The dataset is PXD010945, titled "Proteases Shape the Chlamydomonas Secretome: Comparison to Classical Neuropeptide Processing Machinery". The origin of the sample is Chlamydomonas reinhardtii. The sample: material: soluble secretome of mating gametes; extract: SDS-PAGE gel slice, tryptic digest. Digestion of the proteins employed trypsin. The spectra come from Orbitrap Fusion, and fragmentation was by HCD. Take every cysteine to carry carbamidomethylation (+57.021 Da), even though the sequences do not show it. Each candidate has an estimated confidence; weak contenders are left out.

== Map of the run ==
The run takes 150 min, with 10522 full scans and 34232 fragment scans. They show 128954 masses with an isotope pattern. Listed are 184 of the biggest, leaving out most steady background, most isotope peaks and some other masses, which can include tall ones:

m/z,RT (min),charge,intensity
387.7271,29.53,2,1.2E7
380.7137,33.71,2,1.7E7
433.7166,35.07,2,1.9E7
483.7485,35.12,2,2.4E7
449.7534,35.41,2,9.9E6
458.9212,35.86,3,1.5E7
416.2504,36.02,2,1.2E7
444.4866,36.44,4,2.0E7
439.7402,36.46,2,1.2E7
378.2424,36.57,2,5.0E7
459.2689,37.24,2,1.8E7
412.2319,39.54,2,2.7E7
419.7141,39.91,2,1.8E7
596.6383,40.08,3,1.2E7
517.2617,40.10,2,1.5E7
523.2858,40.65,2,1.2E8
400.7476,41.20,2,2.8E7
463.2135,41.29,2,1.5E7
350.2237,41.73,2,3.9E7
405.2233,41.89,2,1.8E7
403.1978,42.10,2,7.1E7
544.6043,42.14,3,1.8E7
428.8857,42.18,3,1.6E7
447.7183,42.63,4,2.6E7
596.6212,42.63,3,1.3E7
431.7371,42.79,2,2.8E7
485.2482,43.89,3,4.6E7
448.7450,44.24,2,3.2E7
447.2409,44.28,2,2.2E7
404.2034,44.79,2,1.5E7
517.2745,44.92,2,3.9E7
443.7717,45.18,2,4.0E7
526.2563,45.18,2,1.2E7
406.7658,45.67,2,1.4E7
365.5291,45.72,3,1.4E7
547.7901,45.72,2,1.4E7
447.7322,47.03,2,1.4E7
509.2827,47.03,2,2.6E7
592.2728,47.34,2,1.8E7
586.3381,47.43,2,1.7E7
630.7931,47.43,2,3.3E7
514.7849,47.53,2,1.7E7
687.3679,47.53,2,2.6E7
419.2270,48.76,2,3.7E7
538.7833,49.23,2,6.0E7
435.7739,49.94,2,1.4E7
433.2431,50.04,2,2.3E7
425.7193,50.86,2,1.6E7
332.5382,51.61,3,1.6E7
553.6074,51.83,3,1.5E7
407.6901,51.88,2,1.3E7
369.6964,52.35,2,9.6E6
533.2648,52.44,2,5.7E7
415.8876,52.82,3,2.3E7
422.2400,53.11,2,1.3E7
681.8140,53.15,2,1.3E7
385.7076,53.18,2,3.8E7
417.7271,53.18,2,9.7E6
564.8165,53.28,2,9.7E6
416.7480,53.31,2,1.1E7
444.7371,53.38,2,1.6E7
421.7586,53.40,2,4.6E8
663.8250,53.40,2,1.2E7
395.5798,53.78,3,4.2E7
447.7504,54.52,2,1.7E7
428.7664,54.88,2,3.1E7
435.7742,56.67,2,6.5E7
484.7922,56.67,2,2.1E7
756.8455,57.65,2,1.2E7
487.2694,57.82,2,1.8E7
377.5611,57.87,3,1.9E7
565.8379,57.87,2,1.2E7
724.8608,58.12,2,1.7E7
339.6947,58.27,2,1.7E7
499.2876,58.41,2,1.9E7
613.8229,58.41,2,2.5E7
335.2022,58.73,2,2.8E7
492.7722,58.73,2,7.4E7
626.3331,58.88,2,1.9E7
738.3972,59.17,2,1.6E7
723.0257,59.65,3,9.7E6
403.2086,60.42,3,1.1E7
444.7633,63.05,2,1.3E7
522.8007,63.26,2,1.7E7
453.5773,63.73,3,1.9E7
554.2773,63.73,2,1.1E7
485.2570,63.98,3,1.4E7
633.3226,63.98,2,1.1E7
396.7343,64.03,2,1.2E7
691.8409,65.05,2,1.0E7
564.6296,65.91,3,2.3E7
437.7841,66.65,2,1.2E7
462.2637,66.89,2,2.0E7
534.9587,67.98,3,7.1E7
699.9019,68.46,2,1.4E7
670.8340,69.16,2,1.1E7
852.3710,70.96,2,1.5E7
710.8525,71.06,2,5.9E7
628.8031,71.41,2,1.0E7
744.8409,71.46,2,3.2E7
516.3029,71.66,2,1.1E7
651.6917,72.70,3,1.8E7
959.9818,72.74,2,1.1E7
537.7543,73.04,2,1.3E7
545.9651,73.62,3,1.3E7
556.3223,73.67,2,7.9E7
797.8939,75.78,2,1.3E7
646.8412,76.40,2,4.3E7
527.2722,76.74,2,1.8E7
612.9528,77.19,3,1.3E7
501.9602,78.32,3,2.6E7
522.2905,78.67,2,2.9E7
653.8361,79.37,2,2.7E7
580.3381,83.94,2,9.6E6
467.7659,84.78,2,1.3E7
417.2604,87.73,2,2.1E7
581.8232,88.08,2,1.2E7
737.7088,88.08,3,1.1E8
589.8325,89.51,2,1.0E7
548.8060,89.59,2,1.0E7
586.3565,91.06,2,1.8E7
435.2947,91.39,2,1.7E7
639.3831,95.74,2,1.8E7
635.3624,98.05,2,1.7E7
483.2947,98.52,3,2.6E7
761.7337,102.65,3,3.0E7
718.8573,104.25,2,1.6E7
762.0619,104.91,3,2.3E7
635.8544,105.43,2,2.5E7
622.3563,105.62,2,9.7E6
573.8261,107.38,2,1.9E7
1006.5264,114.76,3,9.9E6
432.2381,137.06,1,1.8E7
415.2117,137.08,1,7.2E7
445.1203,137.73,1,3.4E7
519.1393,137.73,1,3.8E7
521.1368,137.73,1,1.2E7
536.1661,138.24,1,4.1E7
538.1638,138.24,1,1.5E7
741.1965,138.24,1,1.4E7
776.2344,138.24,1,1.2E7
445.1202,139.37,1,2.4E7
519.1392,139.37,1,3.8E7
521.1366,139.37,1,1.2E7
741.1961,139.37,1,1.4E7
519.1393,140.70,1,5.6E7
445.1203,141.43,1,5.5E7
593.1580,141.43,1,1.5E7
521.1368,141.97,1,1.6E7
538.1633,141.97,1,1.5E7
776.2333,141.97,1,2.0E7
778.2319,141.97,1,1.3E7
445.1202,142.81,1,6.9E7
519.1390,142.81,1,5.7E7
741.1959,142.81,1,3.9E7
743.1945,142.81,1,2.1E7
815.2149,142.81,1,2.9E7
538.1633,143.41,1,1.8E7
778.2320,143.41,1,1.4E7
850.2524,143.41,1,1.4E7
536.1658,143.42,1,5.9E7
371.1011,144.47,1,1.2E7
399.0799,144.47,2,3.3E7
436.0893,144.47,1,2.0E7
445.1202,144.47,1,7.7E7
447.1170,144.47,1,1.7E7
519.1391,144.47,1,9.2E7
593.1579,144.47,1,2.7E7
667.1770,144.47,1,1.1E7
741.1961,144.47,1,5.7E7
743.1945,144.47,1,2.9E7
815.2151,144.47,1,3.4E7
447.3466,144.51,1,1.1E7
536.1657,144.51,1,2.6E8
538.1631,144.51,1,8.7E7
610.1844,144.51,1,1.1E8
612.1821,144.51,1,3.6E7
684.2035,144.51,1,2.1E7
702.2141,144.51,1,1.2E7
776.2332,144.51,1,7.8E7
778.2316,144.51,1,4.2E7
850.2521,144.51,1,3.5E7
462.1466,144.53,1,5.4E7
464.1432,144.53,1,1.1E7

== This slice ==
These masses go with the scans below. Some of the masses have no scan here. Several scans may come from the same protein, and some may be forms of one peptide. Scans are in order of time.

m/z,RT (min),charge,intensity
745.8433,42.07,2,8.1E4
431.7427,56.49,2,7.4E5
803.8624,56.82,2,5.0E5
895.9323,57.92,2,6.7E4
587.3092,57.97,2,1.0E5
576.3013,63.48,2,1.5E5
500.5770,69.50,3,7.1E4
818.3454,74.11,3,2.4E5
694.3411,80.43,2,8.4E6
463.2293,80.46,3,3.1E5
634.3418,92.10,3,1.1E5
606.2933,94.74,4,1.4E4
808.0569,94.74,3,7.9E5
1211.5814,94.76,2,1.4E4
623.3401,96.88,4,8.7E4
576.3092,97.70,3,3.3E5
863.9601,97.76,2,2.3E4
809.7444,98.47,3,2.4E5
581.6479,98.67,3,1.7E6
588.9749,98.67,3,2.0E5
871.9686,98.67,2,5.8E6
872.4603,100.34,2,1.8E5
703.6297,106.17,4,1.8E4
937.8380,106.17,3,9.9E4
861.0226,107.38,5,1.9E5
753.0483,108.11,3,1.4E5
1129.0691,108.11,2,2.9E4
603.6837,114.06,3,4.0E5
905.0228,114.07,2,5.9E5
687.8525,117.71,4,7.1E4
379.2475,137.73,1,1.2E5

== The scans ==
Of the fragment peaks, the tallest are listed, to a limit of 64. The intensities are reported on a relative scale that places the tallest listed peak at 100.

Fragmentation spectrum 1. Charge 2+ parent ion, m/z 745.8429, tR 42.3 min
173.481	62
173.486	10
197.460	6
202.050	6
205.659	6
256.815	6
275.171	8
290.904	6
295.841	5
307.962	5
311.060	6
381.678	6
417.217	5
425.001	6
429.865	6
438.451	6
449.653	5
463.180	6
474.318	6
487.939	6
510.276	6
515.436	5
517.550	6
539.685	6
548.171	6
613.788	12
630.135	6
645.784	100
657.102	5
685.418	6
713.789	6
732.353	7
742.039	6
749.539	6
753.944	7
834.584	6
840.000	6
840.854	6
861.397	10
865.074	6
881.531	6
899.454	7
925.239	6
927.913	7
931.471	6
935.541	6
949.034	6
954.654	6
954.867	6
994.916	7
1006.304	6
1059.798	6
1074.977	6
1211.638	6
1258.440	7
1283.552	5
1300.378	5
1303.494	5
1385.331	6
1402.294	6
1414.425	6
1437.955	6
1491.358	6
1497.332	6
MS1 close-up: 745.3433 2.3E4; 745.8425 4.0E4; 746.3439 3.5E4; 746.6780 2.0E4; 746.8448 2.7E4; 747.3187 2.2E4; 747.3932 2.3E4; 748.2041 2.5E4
Fragment ions: 275.171 y3 +AGK; 732.353 y7; 861.397 y8 +E; 645.784 y12^2; 613.788 y12-CH4SO^2
Possible sequences: {"SLPM[Oxidation]NAEQEAEAGK": "good, 90%"}

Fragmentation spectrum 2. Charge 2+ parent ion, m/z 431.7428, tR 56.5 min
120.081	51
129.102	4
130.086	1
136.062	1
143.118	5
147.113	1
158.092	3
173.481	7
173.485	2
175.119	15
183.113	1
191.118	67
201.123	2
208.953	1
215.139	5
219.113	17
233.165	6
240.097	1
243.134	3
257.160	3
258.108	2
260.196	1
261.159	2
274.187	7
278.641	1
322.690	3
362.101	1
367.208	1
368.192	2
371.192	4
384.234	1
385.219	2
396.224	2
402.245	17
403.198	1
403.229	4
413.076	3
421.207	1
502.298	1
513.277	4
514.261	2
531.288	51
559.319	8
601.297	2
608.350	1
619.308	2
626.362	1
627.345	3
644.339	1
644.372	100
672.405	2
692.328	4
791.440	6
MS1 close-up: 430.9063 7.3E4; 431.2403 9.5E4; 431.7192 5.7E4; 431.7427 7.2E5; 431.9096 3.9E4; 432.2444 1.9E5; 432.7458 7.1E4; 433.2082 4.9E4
Fragment ions: 175.119 y1 +R; 274.187 y2 +V; 402.245 y3 +Q; 531.288 y4 +E; 644.372 y5 +L; 322.690 y5^2; 791.440 y6 +F; 396.224 y6^2; 219.113 b2 +AF; 158.092 y1-NH3; 257.160 y2-NH3; 384.234 y3-H2O; 385.219 y3-NH3; 513.277 y4-H2O; 514.261 y4-NH3; 626.362 y5-H2O; 627.345 y5-NH3; 191.118 a2; 215.139 internal LE-CO; 233.165 internal FL-CO; 240.097 internal EQ-H2O; 243.134 internal LE; 258.108 internal EQ; 261.159 internal FL; 371.192 internal LEQ; 120.081 Imm-F
Possible sequences: {"AFLEQVR": "firm, 99%"}

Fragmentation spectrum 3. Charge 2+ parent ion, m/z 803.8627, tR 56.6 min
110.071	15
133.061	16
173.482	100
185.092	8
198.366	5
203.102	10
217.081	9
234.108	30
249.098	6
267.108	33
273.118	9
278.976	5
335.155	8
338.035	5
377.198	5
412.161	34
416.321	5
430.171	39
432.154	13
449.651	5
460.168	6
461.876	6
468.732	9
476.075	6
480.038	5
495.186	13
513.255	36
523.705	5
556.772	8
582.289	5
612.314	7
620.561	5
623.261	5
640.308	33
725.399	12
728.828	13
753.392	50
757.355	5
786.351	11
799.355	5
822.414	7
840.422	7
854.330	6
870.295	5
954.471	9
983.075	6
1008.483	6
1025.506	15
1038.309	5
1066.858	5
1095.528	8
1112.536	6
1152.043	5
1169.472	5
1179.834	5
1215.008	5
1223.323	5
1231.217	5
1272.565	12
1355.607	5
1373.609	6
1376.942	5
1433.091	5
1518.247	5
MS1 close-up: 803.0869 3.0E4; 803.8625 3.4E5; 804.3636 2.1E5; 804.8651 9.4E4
Fragment ions: 133.061 y1 +N; 234.108 y2 +T; 335.155 y3 +T; 495.186 y4 +C; 854.330 y8; 267.108 b2 +HE; 430.171 b3 +Y; 640.308 b5 +PI; 753.392 b6 +I; 840.422 b7 +S; 954.471 b8 +N; 1025.506 b9 +A; 513.255 b9^2; 1112.536 b10 +S; 556.772 b10^2; 1272.565 b11 +C; 1373.609 b12 +T; 217.081 y2-NH3; 249.098 b2-H2O; 412.161 b3-H2O; 822.414 b7-H2O; 468.732 b8-H2O^2; 1008.483 b9-NH3; 1355.607 b12-H2O; 728.828 b13-H2O^2; 612.314 a5; 725.399 a6; 185.092 internal TT-H2O; 203.102 internal TT; 273.118 internal SNA; 110.071 Imm-H
Possible sequences: {"HEYPIISNASCTTN": "firm, 99%"}

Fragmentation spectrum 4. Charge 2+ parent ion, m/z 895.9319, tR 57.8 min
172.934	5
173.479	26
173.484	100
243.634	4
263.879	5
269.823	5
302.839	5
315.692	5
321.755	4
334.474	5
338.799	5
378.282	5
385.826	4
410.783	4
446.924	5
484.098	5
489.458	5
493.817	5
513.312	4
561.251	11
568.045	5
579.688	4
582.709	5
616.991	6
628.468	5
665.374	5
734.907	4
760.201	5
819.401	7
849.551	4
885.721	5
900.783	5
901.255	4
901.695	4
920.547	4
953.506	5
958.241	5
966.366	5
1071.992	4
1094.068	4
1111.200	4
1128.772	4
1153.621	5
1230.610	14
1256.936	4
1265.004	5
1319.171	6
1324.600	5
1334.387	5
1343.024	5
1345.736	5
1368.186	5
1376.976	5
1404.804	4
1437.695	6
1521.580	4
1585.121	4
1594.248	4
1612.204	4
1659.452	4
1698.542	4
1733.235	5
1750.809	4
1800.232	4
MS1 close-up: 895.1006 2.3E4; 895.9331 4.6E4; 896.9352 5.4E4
Fragment ions: 561.251 y6; 819.401 b6; 1230.610 b10
Possible sequences: {"RLEQYEPQSVPSADTA": "tentative, 60%"}

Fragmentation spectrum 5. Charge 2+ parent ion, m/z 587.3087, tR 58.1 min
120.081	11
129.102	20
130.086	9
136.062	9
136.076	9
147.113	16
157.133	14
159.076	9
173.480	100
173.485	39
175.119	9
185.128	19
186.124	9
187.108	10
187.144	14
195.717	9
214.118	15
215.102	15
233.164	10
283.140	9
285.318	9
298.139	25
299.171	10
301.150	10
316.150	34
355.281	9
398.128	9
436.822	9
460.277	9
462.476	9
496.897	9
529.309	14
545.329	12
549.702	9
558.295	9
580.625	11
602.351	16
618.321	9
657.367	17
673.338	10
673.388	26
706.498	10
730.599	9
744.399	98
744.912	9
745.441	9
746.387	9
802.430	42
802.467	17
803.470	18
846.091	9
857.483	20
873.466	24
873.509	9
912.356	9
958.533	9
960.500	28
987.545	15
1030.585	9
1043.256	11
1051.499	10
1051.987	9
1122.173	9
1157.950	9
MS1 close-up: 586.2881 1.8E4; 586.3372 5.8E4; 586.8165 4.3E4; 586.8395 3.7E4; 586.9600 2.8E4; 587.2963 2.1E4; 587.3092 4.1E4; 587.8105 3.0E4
Fragment ions: 147.113 y1 +K; 460.277 y4 +ALE; 602.351 y6 +AA; 673.388 y7 +A; 802.430 y8 +E; 873.466 y9 +A; 960.500 y10 +S; 214.118 b3 +GGV; 301.150 b4 +S; 129.102 y1-H2O; 130.086 y1-NH3; 283.140 b4-H2O; 186.124 a3
Possible sequences: {"GGVSAEAAAALEK": "firm, 99%"}
Probably co-isolated: IANAGTVVVEAK, charge 2, m/z 586.34; its peaks: 185.128 b2; 299.171 b3; 545.329 y5; 745.441 y7; 802.467 y8; 873.509 y9; 987.545 y10

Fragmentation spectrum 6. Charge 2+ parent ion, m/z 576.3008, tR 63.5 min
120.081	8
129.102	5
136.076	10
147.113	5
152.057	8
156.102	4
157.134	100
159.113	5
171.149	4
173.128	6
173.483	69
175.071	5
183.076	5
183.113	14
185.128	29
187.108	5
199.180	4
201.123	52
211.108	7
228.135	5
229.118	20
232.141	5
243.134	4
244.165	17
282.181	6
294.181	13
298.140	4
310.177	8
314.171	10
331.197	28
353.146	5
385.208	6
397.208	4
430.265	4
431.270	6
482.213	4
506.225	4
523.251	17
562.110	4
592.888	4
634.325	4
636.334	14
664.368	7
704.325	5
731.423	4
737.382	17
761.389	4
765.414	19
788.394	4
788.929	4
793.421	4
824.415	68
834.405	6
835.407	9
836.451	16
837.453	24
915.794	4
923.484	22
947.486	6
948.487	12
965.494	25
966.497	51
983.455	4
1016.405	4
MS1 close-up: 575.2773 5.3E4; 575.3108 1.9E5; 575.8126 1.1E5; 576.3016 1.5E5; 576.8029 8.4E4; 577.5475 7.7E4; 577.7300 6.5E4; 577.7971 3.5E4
Fragment ions: 147.113 y1 +K; 294.181 y2 +F; 523.251 y4 +ND; 636.334 y5 +I; 737.382 y6 +T; 824.415 y7 +S; 923.484 y8 +V; 229.118 b2 +EV; 129.102 y1-H2O; 506.225 y4-NH3; 211.108 b2-H2O; 310.177 b3-H2O; 397.208 b4-H2O; 201.123 a2; 120.081 Imm-F
Possible sequences: {"EVVSTINDFK": "firm, 99%"}
Probably co-isolated: AIEATSFVSPK, charge 2, m/z 575.31; its peaks: 185.128 b2; 244.165 y2; 314.171 b3; 331.197 y3; 385.208 b4; 430.265 y4; 664.368 y6; 765.414 y7; 836.451 y8; 965.494 y9

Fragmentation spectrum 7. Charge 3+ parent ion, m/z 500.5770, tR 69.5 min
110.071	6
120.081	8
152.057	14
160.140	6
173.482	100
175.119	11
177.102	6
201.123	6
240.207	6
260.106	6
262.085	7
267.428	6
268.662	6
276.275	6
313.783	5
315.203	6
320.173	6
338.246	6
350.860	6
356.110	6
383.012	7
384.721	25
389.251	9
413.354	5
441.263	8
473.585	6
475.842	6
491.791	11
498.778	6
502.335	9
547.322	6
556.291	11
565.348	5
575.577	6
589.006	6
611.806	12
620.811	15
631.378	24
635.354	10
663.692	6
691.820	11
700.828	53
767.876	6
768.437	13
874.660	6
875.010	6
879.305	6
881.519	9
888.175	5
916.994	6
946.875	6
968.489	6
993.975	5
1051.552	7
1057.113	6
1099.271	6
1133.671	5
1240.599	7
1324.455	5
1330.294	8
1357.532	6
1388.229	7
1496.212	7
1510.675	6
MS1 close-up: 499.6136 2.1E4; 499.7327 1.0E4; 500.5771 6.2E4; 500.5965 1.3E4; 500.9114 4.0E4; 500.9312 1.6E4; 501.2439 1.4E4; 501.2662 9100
Fragment ions: 175.119 y1 +R; 389.251 y3 +TL; 502.335 y4 +L; 631.378 y5 +E; 768.437 y6 +H; 384.721 y6^2; 881.519 y7 +L; 441.263 y7^2; 498.778 y8^2 +D; 556.291 y9^2 +D; 620.811 y10^2 +E; 700.828 y11^2 +C; 260.106 b2 +VC; 611.806 y10-H2O^2; 691.820 y11-H2O^2; 110.071 Imm-H
Possible sequences: {"VCEDDLHELTLR": "firm, 99%"}

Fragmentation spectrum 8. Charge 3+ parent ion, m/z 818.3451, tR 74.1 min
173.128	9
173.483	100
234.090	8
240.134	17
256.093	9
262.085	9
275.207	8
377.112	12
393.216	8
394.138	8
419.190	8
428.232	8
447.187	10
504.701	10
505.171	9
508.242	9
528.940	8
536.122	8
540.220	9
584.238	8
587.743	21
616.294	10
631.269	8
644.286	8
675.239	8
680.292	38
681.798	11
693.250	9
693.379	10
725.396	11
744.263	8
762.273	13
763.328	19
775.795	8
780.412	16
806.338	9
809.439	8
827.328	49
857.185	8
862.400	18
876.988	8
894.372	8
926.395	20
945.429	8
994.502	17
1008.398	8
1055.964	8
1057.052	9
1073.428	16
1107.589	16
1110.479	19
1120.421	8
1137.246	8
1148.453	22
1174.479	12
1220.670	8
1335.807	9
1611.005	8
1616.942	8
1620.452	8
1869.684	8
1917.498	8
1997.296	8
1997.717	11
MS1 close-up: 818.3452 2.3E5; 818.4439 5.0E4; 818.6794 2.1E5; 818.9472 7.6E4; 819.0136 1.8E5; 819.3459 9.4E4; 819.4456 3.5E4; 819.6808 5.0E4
Fragment ions: 393.216 y3 +M[Oxidation]VK; 508.242 y4 +D; 680.292 y6 +GD; 1073.428 y9 +MVM[Dioxidation]; 1174.479 y10 +T; 587.743 y10^2; 644.286 y11^2 +L; 262.085 b2 +CT; 377.112 b3 +D; 505.171 b4 +Q; 693.250 b6 +ST; 1008.398 b9 +SID; 616.294 y6-CH4SO; 1110.479 y10-CH4SO; 675.239 b6-H2O; 762.273 b7-H2O; 1148.453 b11-H2O; 234.090 a2
Possible sequences: {"CTDQSTSIDASLTMVM[Dioxidation]GDDM[Oxidation]VK": "speculative, 20%", "CTDQSTSIDASLTM[Oxidation]VMGDDM[Dioxidation]VK": "speculative, 10%"}
The doubt is over which residue is modified.

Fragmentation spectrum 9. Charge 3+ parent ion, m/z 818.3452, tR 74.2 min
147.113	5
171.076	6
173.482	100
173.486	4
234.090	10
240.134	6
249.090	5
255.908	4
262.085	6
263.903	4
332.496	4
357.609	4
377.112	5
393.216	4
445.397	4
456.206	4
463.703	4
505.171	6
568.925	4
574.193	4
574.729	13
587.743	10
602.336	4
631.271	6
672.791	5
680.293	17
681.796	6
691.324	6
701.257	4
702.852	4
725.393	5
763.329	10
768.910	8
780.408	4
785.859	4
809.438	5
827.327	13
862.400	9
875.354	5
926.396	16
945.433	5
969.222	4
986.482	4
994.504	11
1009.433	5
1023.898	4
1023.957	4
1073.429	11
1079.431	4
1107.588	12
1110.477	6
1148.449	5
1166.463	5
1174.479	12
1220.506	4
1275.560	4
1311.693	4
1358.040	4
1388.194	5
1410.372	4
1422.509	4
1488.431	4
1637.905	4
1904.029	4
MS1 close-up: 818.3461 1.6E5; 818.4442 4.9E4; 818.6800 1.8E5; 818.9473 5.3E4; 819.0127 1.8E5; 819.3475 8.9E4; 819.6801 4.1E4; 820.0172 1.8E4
Fragment ions: 147.113 y1 +K; 827.327 y7; 926.396 y8 +V; 463.703 y8^2; 1073.429 y9 +M[Oxidation]; 1174.479 y10 +T; 587.743 y10^2; 262.085 b2 +CT; 377.112 b3 +D; 505.171 b4 +Q; 1079.431 b10; 1166.463 b11 +S; 1009.433 y9-CH4SO; 1110.477 y10-CH4SO; 574.193 b5-H2O; 875.354 b8-H2O; 1148.449 b11-H2O; 234.090 a2
Possible sequences: {"CTDQSTSIDASLTM[Oxidation]VMGDDM[Dioxidation]VK": "speculative, 20%", "CTDQSTSIDASLTM[Oxidation]VM[Dioxidation]GDDMVK": "speculative, 15%"}
The doubt is over which residue is modified.

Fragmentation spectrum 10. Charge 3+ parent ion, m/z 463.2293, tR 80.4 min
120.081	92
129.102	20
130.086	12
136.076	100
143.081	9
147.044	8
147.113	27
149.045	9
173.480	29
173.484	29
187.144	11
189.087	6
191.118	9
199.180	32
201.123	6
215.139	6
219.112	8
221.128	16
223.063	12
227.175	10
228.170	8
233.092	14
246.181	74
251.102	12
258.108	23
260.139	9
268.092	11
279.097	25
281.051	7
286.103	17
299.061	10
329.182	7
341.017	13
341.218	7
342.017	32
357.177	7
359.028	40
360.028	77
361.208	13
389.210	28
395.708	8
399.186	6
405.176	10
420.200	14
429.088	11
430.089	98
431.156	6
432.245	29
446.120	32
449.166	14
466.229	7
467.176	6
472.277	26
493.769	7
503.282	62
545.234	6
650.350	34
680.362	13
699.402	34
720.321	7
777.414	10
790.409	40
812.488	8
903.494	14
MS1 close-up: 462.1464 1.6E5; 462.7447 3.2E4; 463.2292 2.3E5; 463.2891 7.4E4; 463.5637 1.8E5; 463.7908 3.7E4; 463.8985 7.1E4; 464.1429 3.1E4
Fragment ions: 147.113 y1 +K; 246.181 y2 +V; 361.208 y3 +D; 432.245 y4 +A; 503.282 y5 +A; 650.350 y6 +F; 279.097 b2 +YD; 467.176 b4 +ST; 129.102 y1-H2O; 130.086 y1-NH3; 228.170 y2-H2O; 790.409 y8-H2O; 395.708 y8-H2O^2; 903.494 y9-H2O; 449.166 b4-H2O; 720.321 b7-H2O; 251.102 a2; 143.081 internal AA; 187.144 internal TL-CO; 189.087 internal ST; 191.118 internal FA-CO; 215.139 internal TL; 219.112 internal FA; 258.108 internal AAD; 357.177 internal AADV; 405.176 internal FAAD; 120.081 Imm-F; 136.076 Imm-Y
Possible sequences: {"YDSTLGTFAADVK": "firm, 99%"}

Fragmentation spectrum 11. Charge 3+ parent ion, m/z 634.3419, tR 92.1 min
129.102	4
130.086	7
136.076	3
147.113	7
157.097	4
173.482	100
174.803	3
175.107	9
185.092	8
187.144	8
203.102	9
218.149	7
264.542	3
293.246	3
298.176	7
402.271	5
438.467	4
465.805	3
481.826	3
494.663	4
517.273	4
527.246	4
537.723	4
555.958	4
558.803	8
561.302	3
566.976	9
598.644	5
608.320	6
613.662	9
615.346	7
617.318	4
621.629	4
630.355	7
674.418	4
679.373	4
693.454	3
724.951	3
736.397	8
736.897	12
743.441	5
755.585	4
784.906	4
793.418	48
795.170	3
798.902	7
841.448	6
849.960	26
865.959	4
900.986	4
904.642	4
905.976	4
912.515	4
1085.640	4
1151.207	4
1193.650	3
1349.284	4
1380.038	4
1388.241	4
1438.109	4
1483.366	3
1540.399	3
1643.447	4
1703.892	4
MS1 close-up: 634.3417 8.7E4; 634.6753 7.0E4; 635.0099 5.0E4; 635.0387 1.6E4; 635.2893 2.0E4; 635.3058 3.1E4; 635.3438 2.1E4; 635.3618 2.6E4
Fragment ions: 147.113 y1 +K; 218.149 y2 +A; 402.271 y4 +LA; 558.803 y10^2; 615.346 y11^2 +L; 679.373 y12^2 +Q; 736.397 y13^2 +N; 793.418 y14^2 +N; 849.960 y15^2 +L; 566.976 y15^3; 203.102 b2 +TT; 129.102 y1-H2O; 130.086 y1-NH3; 784.906 y14-NH3^2; 841.448 y15-NH3^2; 185.092 b2-H2O; 298.176 b3-H2O; 527.246 b5-NH3; 175.107 a2; 736.897 y13^2 isotope
Possible sequences: {"TTLNNQLNSLRDELAAK": "firm, 99%"}

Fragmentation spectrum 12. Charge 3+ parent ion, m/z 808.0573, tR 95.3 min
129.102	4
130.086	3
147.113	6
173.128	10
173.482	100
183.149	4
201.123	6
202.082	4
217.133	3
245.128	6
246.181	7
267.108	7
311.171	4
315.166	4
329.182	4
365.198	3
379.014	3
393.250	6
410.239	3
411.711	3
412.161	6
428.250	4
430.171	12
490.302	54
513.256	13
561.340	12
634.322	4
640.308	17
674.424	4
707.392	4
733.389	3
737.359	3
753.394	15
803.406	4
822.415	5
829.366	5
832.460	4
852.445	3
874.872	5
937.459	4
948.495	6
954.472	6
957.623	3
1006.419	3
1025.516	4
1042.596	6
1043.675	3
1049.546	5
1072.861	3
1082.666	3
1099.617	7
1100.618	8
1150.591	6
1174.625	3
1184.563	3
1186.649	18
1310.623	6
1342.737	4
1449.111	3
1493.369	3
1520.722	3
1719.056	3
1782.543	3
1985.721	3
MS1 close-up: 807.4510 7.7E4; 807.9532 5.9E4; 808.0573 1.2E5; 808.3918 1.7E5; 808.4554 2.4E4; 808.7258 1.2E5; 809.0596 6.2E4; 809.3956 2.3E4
Compared with scan 3, this peptide measures about 815.44 Da heavier. The peaks in common include that scan's b2, b3, b5, b6, b8 and b9^2. Shifted by that mass: that scan's y1 to 948.495 (y8 here), y2 to 1049.546 (y9 here), y3 to 1150.591 (y10 here), y4 to 1310.623 (y11 here).
Fragment ions: 147.113 y1 +K; 246.181 y2 +V; 393.250 y3 +F; 490.302 y4 +P; 561.340 y5 +A; 674.424 y6 +L; 948.495 y8 +NC; 1049.546 y9 +T; 1150.591 y10 +T; 1310.623 y11 +C; 267.108 b2 +HE; 430.171 b3 +Y; 640.308 b5 +PI; 753.394 b6 +I; 954.472 b8 +SN; 513.256 b9^2 +A; 874.872 b15^2; 129.102 y1-H2O; 130.086 y1-NH3; 412.161 b3-H2O; 822.415 b7-H2O; 411.711 b7-H2O^2; 173.128 internal IS-CO; 201.123 internal IS; 202.082 internal SN; 217.133 internal PF-CO; 245.128 internal PF; 315.166 internal ISN; 428.250 internal IISN
Possible sequences: {"HEYPIISNASCTTNCLAPFVK": "firm, 99%"}

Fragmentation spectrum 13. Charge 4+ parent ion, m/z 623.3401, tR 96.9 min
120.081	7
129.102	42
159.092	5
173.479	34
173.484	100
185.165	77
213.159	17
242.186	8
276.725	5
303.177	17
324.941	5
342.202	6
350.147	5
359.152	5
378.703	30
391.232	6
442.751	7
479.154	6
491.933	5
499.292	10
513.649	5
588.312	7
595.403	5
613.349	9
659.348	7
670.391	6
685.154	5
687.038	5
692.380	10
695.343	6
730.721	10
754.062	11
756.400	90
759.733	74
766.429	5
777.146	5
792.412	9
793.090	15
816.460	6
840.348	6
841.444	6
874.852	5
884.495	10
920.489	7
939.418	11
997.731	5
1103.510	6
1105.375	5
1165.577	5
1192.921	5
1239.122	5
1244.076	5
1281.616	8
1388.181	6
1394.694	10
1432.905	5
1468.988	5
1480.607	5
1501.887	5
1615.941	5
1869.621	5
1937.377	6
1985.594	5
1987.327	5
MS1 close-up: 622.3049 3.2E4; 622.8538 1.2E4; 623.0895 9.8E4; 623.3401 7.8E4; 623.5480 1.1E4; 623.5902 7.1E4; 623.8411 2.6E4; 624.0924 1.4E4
Fragment ions: nothing assigned
Possible sequences: no peptide assigned
Some peaks fit a peptide that may have been co-isolated: IVSDGTDNHLVLLDLKPAGIDGAR, charge 4, m/z 623.09; its peaks: 213.159 b2; 303.177 y3; 588.312 y6; 659.348 y7; 756.400 y8; 884.495 y9; 939.418 b9

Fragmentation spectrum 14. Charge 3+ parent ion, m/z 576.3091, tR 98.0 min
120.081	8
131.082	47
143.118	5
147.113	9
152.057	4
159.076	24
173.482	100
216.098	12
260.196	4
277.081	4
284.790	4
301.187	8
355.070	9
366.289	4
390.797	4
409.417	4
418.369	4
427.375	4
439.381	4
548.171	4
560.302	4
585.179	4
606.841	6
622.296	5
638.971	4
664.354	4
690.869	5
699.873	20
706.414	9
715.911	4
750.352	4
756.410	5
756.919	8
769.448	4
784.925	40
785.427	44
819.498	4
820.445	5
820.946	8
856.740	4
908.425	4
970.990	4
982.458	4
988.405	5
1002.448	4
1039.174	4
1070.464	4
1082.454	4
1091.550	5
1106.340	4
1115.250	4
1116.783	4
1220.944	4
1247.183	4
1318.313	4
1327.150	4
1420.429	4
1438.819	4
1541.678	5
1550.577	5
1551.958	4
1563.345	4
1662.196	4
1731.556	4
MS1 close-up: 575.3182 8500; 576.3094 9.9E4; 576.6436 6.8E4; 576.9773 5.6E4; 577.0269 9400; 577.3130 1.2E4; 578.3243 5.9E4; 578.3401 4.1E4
Fragment ions: 147.113 y1 +K; 260.196 y2 +I; 706.414 y6; 819.498 y7 +I; 606.841 y10^2 +HQQ; 664.354 y11^2 +D; 699.873 y12^2 +A; 756.410 y13^2 +L; 784.925 y14^2 +G; 820.445 y15^2 +A; 159.076 b2 +SA; 216.098 b3 +G; 908.425 b9; 690.869 y12-H2O^2; 131.082 a2; 120.081 Imm-F; 756.919 y13^2 isotope; 785.427 y14^2 isotope; 820.946 y15^2 isotope
Possible sequences: {"SAGLADHQQILDAFIK": "firm, 99%"}

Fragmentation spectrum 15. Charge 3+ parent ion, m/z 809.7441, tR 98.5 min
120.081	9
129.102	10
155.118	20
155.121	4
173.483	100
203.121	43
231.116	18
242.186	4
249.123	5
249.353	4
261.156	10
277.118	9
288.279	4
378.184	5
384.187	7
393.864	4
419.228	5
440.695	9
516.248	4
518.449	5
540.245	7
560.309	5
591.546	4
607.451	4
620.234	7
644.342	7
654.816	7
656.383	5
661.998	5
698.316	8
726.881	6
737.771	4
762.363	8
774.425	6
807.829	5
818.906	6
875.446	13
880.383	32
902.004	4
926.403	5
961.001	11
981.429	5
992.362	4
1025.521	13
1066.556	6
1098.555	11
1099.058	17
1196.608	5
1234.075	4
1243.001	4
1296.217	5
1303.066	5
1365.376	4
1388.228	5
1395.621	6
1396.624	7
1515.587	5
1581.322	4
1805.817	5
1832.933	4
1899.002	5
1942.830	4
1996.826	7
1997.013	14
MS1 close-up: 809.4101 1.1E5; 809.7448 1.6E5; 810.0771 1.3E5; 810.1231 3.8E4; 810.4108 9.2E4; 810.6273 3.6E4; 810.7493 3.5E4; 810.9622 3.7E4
Fragment ions: nothing assigned
Possible sequences: none found

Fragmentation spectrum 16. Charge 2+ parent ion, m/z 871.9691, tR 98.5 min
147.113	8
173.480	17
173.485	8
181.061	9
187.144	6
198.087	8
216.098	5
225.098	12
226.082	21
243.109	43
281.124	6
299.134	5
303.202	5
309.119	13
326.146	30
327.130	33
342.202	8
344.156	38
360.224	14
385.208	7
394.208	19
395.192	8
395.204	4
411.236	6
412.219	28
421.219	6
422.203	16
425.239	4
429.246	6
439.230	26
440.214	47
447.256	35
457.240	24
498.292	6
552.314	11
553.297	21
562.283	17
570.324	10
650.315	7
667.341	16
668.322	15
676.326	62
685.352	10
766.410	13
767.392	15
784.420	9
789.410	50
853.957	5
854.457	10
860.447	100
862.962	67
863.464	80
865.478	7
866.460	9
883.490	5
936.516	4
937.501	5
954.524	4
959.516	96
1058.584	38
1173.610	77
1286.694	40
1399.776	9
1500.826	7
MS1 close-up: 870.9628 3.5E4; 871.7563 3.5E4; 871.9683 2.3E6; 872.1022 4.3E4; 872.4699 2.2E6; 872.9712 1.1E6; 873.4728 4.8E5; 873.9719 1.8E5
Fragment ions: 147.113 y1 +K; 303.202 y3 +GV; 360.224 y4 +G; 447.256 y5 +S; 562.283 y6 +D; 676.326 y7 +N; 789.410 y8 +I; 395.204 y8^2; 860.447 y9 +A; 959.516 y10 +V; 1058.584 y11 +V; 1173.610 y12 +D; 1286.694 y13 +L; 1399.776 y14 +L; 1500.826 y15 +T; 243.109 b2 +QN; 344.156 b3 +T; 457.240 b4 +L; 570.324 b5 +L; 685.352 b6 +D; 784.420 b7 +V; 883.490 b8 +V; 954.524 b9 +A; 429.246 y5-H2O; 225.098 b2-H2O; 226.082 b2-NH3; 326.146 b3-H2O; 327.130 b3-NH3; 439.230 b4-H2O; 440.214 b4-NH3; 552.314 b5-H2O; 553.297 b5-NH3; 667.341 b6-H2O; 668.322 b6-NH3; 766.410 b7-H2O; 767.392 b7-NH3; 865.478 b8-H2O; 866.460 b8-NH3; 936.516 b9-H2O; 937.501 b9-NH3; 862.962 prec-H2O^2; 198.087 internal NT-H2O; 216.098 internal NT; 342.202 internal LLD; 385.208 internal DVVA; 863.464 prec-H2O^2 isotope
Possible sequences: {"QNTLLDVVAINDSGGVK": "firm, 99%"}

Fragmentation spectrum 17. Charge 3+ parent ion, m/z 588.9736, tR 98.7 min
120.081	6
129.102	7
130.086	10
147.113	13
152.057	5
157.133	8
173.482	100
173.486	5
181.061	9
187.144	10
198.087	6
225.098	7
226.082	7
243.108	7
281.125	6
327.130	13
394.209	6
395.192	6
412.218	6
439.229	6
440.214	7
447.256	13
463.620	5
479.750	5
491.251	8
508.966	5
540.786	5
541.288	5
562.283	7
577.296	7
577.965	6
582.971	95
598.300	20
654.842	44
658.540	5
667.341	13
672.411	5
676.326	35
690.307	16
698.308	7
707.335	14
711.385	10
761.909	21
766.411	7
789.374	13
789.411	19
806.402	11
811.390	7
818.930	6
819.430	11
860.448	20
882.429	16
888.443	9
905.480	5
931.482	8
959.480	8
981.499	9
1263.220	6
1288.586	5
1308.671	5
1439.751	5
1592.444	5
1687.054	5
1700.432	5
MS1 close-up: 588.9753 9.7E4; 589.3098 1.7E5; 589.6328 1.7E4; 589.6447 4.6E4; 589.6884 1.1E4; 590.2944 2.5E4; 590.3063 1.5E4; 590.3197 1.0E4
Fragment ions: nothing assigned
Possible sequences: unidentified

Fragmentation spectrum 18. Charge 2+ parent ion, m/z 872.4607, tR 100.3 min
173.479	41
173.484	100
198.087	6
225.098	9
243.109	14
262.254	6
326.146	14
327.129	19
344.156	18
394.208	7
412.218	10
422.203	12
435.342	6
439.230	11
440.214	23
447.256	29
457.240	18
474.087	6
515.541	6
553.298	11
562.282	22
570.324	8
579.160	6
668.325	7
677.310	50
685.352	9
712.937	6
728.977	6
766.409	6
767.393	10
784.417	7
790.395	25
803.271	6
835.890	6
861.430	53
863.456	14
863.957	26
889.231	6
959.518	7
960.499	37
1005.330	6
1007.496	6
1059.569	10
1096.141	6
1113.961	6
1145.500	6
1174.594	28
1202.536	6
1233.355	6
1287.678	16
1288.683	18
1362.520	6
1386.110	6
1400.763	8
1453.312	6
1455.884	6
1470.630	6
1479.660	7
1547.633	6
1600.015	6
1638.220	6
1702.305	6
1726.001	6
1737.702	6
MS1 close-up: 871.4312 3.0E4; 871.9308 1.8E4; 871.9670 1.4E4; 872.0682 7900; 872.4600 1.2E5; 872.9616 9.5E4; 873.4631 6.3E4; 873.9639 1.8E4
Against scan 16, the neutral mass is about 0.98 Da heavier. The peaks in common include that scan's b2, b3, b4, b5, b6, b7, y5 and y6. Shifted by that mass: scan 16's y7 to 677.310, y8 to 790.395, y9 to 861.430, y10 to 960.499, y11 to 1059.569.
Fragment ions: 447.256 y5; 562.282 y6 +D; 677.310 y7 +N[Deamidated]; 790.395 y8 +I; 861.430 y9 +A; 960.499 y10 +V; 1059.569 y11 +V; 1174.594 y12 +D; 1287.678 y13 +L; 1400.763 y14 +L; 243.109 b2 +QN; 344.156 b3 +T; 457.240 b4 +L; 570.324 b5 +L; 685.352 b6 +D; 784.417 b7 +V; 225.098 b2-H2O; 326.146 b3-H2O; 327.129 b3-NH3; 439.230 b4-H2O; 440.214 b4-NH3; 553.298 b5-NH3; 668.325 b6-NH3; 766.409 b7-H2O; 767.393 b7-NH3; 863.456 prec-H2O^2; 863.957 prec-H2O^2 isotope; 1288.683 y13 isotope
Possible sequences: {"QNTLLDVVAIN[Deamidated]DSGGVK": "firm, 99%"}

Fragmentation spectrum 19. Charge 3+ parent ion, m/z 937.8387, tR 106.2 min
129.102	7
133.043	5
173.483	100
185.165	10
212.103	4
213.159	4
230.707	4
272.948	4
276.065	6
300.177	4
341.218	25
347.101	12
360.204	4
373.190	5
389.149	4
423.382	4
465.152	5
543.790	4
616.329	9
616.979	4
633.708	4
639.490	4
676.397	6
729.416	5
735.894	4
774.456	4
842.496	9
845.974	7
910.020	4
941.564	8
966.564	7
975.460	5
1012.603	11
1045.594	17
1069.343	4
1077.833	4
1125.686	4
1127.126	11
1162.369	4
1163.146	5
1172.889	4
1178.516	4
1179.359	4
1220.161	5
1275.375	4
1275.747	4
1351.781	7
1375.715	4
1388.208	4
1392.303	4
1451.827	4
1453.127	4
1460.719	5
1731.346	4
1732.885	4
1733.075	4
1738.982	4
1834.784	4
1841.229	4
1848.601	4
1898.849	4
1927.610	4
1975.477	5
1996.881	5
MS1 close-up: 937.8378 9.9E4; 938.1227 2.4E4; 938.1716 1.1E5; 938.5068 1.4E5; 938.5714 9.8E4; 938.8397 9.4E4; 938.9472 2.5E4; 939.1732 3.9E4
Fragment ions: 341.218 y3 +PPK; 616.329 y6 +STS; 729.416 y7 +L; 842.496 y8 +L; 941.564 y9 +V; 1012.603 y10 +A; 1125.686 y11 +I; 1351.781 y13 +PE; 676.397 y13^2; 845.974 y16^2 +PNQ; 910.020 y17^2 +K; 966.564 y18^2 +L; 1045.594 y20^2 +GT; 1127.126 y21^2 +Y; 1220.161 y23^2 +DA; 213.159 b2 +VL; 373.190 b3 +C; 1460.719 b13; 129.102 y1-H2O; 975.460 b9-H2O; 185.165 a2; 347.101 internal CDA; 389.149 internal LCD; 133.043 Imm-C(cam)
Possible sequences: {"VLCDAYGTLKPNQPEIAVLLSTSPPK": "firm, 99%"}

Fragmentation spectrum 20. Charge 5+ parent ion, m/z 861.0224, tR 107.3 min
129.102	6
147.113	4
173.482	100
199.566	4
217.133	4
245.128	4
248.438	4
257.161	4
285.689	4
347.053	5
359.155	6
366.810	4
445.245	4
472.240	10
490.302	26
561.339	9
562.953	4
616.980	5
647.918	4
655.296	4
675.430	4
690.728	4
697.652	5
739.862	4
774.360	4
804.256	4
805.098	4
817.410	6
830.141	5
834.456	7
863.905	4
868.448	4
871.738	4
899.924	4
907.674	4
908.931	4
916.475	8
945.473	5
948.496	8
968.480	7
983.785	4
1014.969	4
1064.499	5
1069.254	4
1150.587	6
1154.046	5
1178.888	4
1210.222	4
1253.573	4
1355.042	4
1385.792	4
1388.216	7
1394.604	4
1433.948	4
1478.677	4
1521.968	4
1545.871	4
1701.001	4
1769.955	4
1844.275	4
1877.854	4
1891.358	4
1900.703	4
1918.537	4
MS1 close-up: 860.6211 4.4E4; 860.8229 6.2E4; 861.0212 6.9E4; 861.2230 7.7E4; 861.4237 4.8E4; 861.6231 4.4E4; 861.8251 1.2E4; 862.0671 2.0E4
Fragment ions: 147.113 y1 +K; 490.302 y4 +PFV; 561.339 y5 +A; 834.456 y7 +CL; 948.496 y8 +N; 1150.587 y10 +TT; 359.155 b3 +DKD; 472.240 b4 +I; 817.410 b7 +PTF; 916.475 b8 +V; 1154.046 b20^2; 129.102 y1-H2O; 445.245 internal PTFV
Possible sequences: {"DKDIPTFVVGVNEGDYKHEYPIISNASCTTNCLAPFVK picked at isotope +2": "good, 90%"}

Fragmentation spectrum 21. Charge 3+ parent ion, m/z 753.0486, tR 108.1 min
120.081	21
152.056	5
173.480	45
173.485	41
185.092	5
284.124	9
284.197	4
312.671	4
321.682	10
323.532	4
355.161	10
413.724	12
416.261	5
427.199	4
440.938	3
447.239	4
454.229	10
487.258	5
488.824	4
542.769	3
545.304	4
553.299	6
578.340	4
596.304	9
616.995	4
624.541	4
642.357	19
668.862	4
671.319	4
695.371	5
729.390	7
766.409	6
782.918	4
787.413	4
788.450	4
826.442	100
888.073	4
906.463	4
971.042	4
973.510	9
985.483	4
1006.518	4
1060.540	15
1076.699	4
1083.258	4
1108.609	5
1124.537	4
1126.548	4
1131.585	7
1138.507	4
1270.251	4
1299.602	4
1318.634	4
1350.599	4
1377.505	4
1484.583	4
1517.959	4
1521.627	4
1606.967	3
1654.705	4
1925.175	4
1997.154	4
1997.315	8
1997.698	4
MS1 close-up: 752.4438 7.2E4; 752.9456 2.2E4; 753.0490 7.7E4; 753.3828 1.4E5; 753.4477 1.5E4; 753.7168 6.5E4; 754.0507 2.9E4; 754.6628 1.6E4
Fragment ions: 416.261 y4; 545.304 y5 +E; 642.357 y6 +P; 321.682 y6^2; 729.390 y7 +S; 826.442 y8 +P; 413.724 y8^2; 973.510 y9 +F; 487.258 y9^2; 1060.540 y10 +S; 1131.585 y11 +A; 596.304 b7; 695.371 b8 +V; 766.409 b9 +A; 1126.548 b12 +SCL; 185.092 internal PS; 284.124 internal PAD; 355.161 internal APAD; 454.229 internal PADAV; 553.299 internal PADAVV; 120.081 Imm-F
Possible sequences: {"AAPADAVVASCLASFPSPEGLAR": "firm, 99%"}

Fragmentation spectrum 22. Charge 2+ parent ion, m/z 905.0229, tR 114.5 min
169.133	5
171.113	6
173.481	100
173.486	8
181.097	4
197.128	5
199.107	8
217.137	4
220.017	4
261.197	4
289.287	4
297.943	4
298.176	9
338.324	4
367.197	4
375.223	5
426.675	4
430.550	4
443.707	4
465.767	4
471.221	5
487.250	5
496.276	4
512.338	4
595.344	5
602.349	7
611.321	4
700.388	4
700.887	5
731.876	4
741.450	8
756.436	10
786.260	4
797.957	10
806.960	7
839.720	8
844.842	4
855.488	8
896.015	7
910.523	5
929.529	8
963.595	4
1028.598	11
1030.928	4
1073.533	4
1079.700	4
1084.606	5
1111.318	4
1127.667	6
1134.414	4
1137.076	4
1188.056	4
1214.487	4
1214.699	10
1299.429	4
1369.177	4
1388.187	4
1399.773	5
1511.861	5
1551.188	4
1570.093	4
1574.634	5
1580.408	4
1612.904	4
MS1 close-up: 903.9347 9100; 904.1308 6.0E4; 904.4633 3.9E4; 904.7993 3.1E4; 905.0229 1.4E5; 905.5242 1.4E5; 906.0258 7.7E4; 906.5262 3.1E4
Fragment ions: 375.223 y3 +VEK; 602.349 y5 +VQ; 929.529 y8 +DLV; 1028.598 y9 +V; 1127.667 y10 +V; 1214.699 y11 +S; 1511.861 y14 +PTV; 756.436 y14^2; 1612.904 y15 +T; 806.960 y15^2; 855.488 y16^2 +P; 197.128 b2 +VP; 298.176 b3 +T; 496.276 b5 +PT; 595.344 b6 +V; 797.957 y15-H2O^2; 169.133 a2; 896.015 prec-H2O^2
Possible sequences: {"VPTPTVSVVDLVVQVEK": "firm, 99%"}

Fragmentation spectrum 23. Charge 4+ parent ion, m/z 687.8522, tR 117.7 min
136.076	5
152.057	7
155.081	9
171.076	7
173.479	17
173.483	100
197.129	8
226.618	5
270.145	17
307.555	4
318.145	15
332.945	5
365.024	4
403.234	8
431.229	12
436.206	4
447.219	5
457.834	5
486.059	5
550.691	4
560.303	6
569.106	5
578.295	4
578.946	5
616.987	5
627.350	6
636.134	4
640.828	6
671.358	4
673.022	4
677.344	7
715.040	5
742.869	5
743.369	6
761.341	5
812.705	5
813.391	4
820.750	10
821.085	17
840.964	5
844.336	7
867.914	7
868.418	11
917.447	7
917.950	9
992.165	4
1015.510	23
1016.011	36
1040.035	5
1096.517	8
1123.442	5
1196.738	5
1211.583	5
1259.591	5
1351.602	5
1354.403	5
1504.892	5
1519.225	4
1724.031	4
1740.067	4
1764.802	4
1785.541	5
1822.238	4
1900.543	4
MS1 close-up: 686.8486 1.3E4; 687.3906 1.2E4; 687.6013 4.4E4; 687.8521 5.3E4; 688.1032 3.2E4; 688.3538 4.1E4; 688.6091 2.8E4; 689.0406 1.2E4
Fragment ions: 447.219 y4; 560.303 y5 +I; 1096.517 y9; 742.869 y12^2 +FQL; 867.914 y14^2 +SY; 578.946 y14^3; 917.447 y15^2 +V; 1015.510 y17^2 +PV; 677.344 y17^3; 715.040 y18^3 +L; 820.750 y21^3 +PGY; 171.076 b2-H2O; 270.145 b3-H2O; 318.145 internal PGY; 431.229 internal PGYL; 627.350 internal PGYLPV; 136.076 Imm-Y; 743.369 y12^2 isotope; 821.085 y21^3 isotope; 868.418 y14^2 isotope; 917.950 y15^2 isotope; 1016.011 y17^2 isotope
Possible sequences: {"STVPGYLPVVSYFQLHFHDIANDK picked at isotope +1": "good, 90%"}

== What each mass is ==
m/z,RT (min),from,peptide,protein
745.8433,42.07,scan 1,SLPM[Oxidation]NAEQEAEAGK,PPIase cyclophilin-type domain-containing protein (A0A2K3DQD9)
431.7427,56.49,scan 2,AFLEQVR,Uncharacterized protein (A0A2K3DL15)
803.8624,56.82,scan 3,HEYPIISNASCTTN,GAPA
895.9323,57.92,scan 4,RLEQYEPQSVPSADTA (uncertain),"Leucine zipper transcription factor-like protein 1 (D5LAZ0), if the peptide is right"
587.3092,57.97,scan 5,GGVSAEAAAALEK,Leucine zipper transcription factor-like protein 1 (D5LAZ0)
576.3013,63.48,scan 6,EVVSTINDFK,Leucine zipper transcription factor-like protein 1 (D5LAZ0)
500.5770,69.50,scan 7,VCEDDLHELTLR,PPIase cyclophilin-type domain-containing protein (A0A2K3DQD9)
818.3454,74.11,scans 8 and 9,CTDQSTSIDASLTMVM[Dioxidation]GDDM[Oxidation]VK (only a guess),"GAPA, if the peptide is right"
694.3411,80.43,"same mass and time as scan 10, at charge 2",YDSTLGTFAADVK,GAPA
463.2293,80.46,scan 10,YDSTLGTFAADVK,GAPA
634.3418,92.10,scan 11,TTLNNQLNSLRDELAAK,Leucine zipper transcription factor-like protein 1 (D5LAZ0)
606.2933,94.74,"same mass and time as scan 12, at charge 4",HEYPIISNASCTTNCLAPFVK,GAPA
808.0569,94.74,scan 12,HEYPIISNASCTTNCLAPFVK,GAPA
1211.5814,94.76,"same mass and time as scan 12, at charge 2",HEYPIISNASCTTNCLAPFVK,GAPA
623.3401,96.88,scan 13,unknown,-
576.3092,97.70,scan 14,SAGLADHQQILDAFIK,Uncharacterized protein (A0A2K3DL15)
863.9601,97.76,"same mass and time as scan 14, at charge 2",SAGLADHQQILDAFIK,Uncharacterized protein (A0A2K3DL15)
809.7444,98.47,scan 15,unknown,-
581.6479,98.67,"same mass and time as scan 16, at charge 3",QNTLLDVVAINDSGGVK,GAPA
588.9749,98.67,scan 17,unknown,-
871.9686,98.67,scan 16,QNTLLDVVAINDSGGVK,GAPA
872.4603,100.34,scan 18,QNTLLDVVAIN[Deamidated]DSGGVK,GAPA
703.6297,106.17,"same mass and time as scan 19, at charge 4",VLCDAYGTLKPNQPEIAVLLSTSPPK,Uncharacterized protein (A0A2K3DL15)
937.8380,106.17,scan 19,VLCDAYGTLKPNQPEIAVLLSTSPPK,Uncharacterized protein (A0A2K3DL15)
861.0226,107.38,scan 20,DKDIPTFVVGVNEGDYKHEYPIISNASCTTNCLAPFVK picked at isotope +2,GAPA
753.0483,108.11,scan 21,AAPADAVVASCLASFPSPEGLAR,Uncharacterized protein (A0A2K3DL15)
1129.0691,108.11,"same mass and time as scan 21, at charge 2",AAPADAVVASCLASFPSPEGLAR,Uncharacterized protein (A0A2K3DL15)
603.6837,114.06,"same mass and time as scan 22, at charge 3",VPTPTVSVVDLVVQVEK,GAPA
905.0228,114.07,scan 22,VPTPTVSVVDLVVQVEK,GAPA
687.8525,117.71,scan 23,STVPGYLPVVSYFQLHFHDIANDK picked at isotope +1,Uncharacterized protein (A0A2K3DL15)
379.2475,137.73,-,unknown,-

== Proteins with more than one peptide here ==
- Scans 1 and 7: 2 peptides of PPIase cyclophilin-type domain-containing protein (CHLRE_06g292500v5, A0A2K3DQD9). These scans cover residues 89-102 and 244-255 of its 273 residues.
- Scans 2, 14, 19, 21 and 23: 5 peptides of Uncharacterized protein (CHLRE_07g347150v5, A0A2K3DL15). These scans cover residues 5-53, 62-77, 93-99 and 132-155 of its 218 residues.
- Scans 3, 10, 12, 16, 18, 20 and 22: 6 peptides of Glyceraldehyde-3-phosphate dehydrogenase A, chloroplastic (GAPA, P50362). These scans cover residues 60-76, 84-96, 163-200 and 272-288 of its 374 residues. Scans 8 and 9 may belong here too.
- Scans 5, 6 and 11: 3 peptides of Leucine zipper transcription factor-like protein 1 (182390m, D5LAZ0). These scans cover residues 30-39, 185-201 and 232-244 of its 326 residues. Scan 4 may belong here too.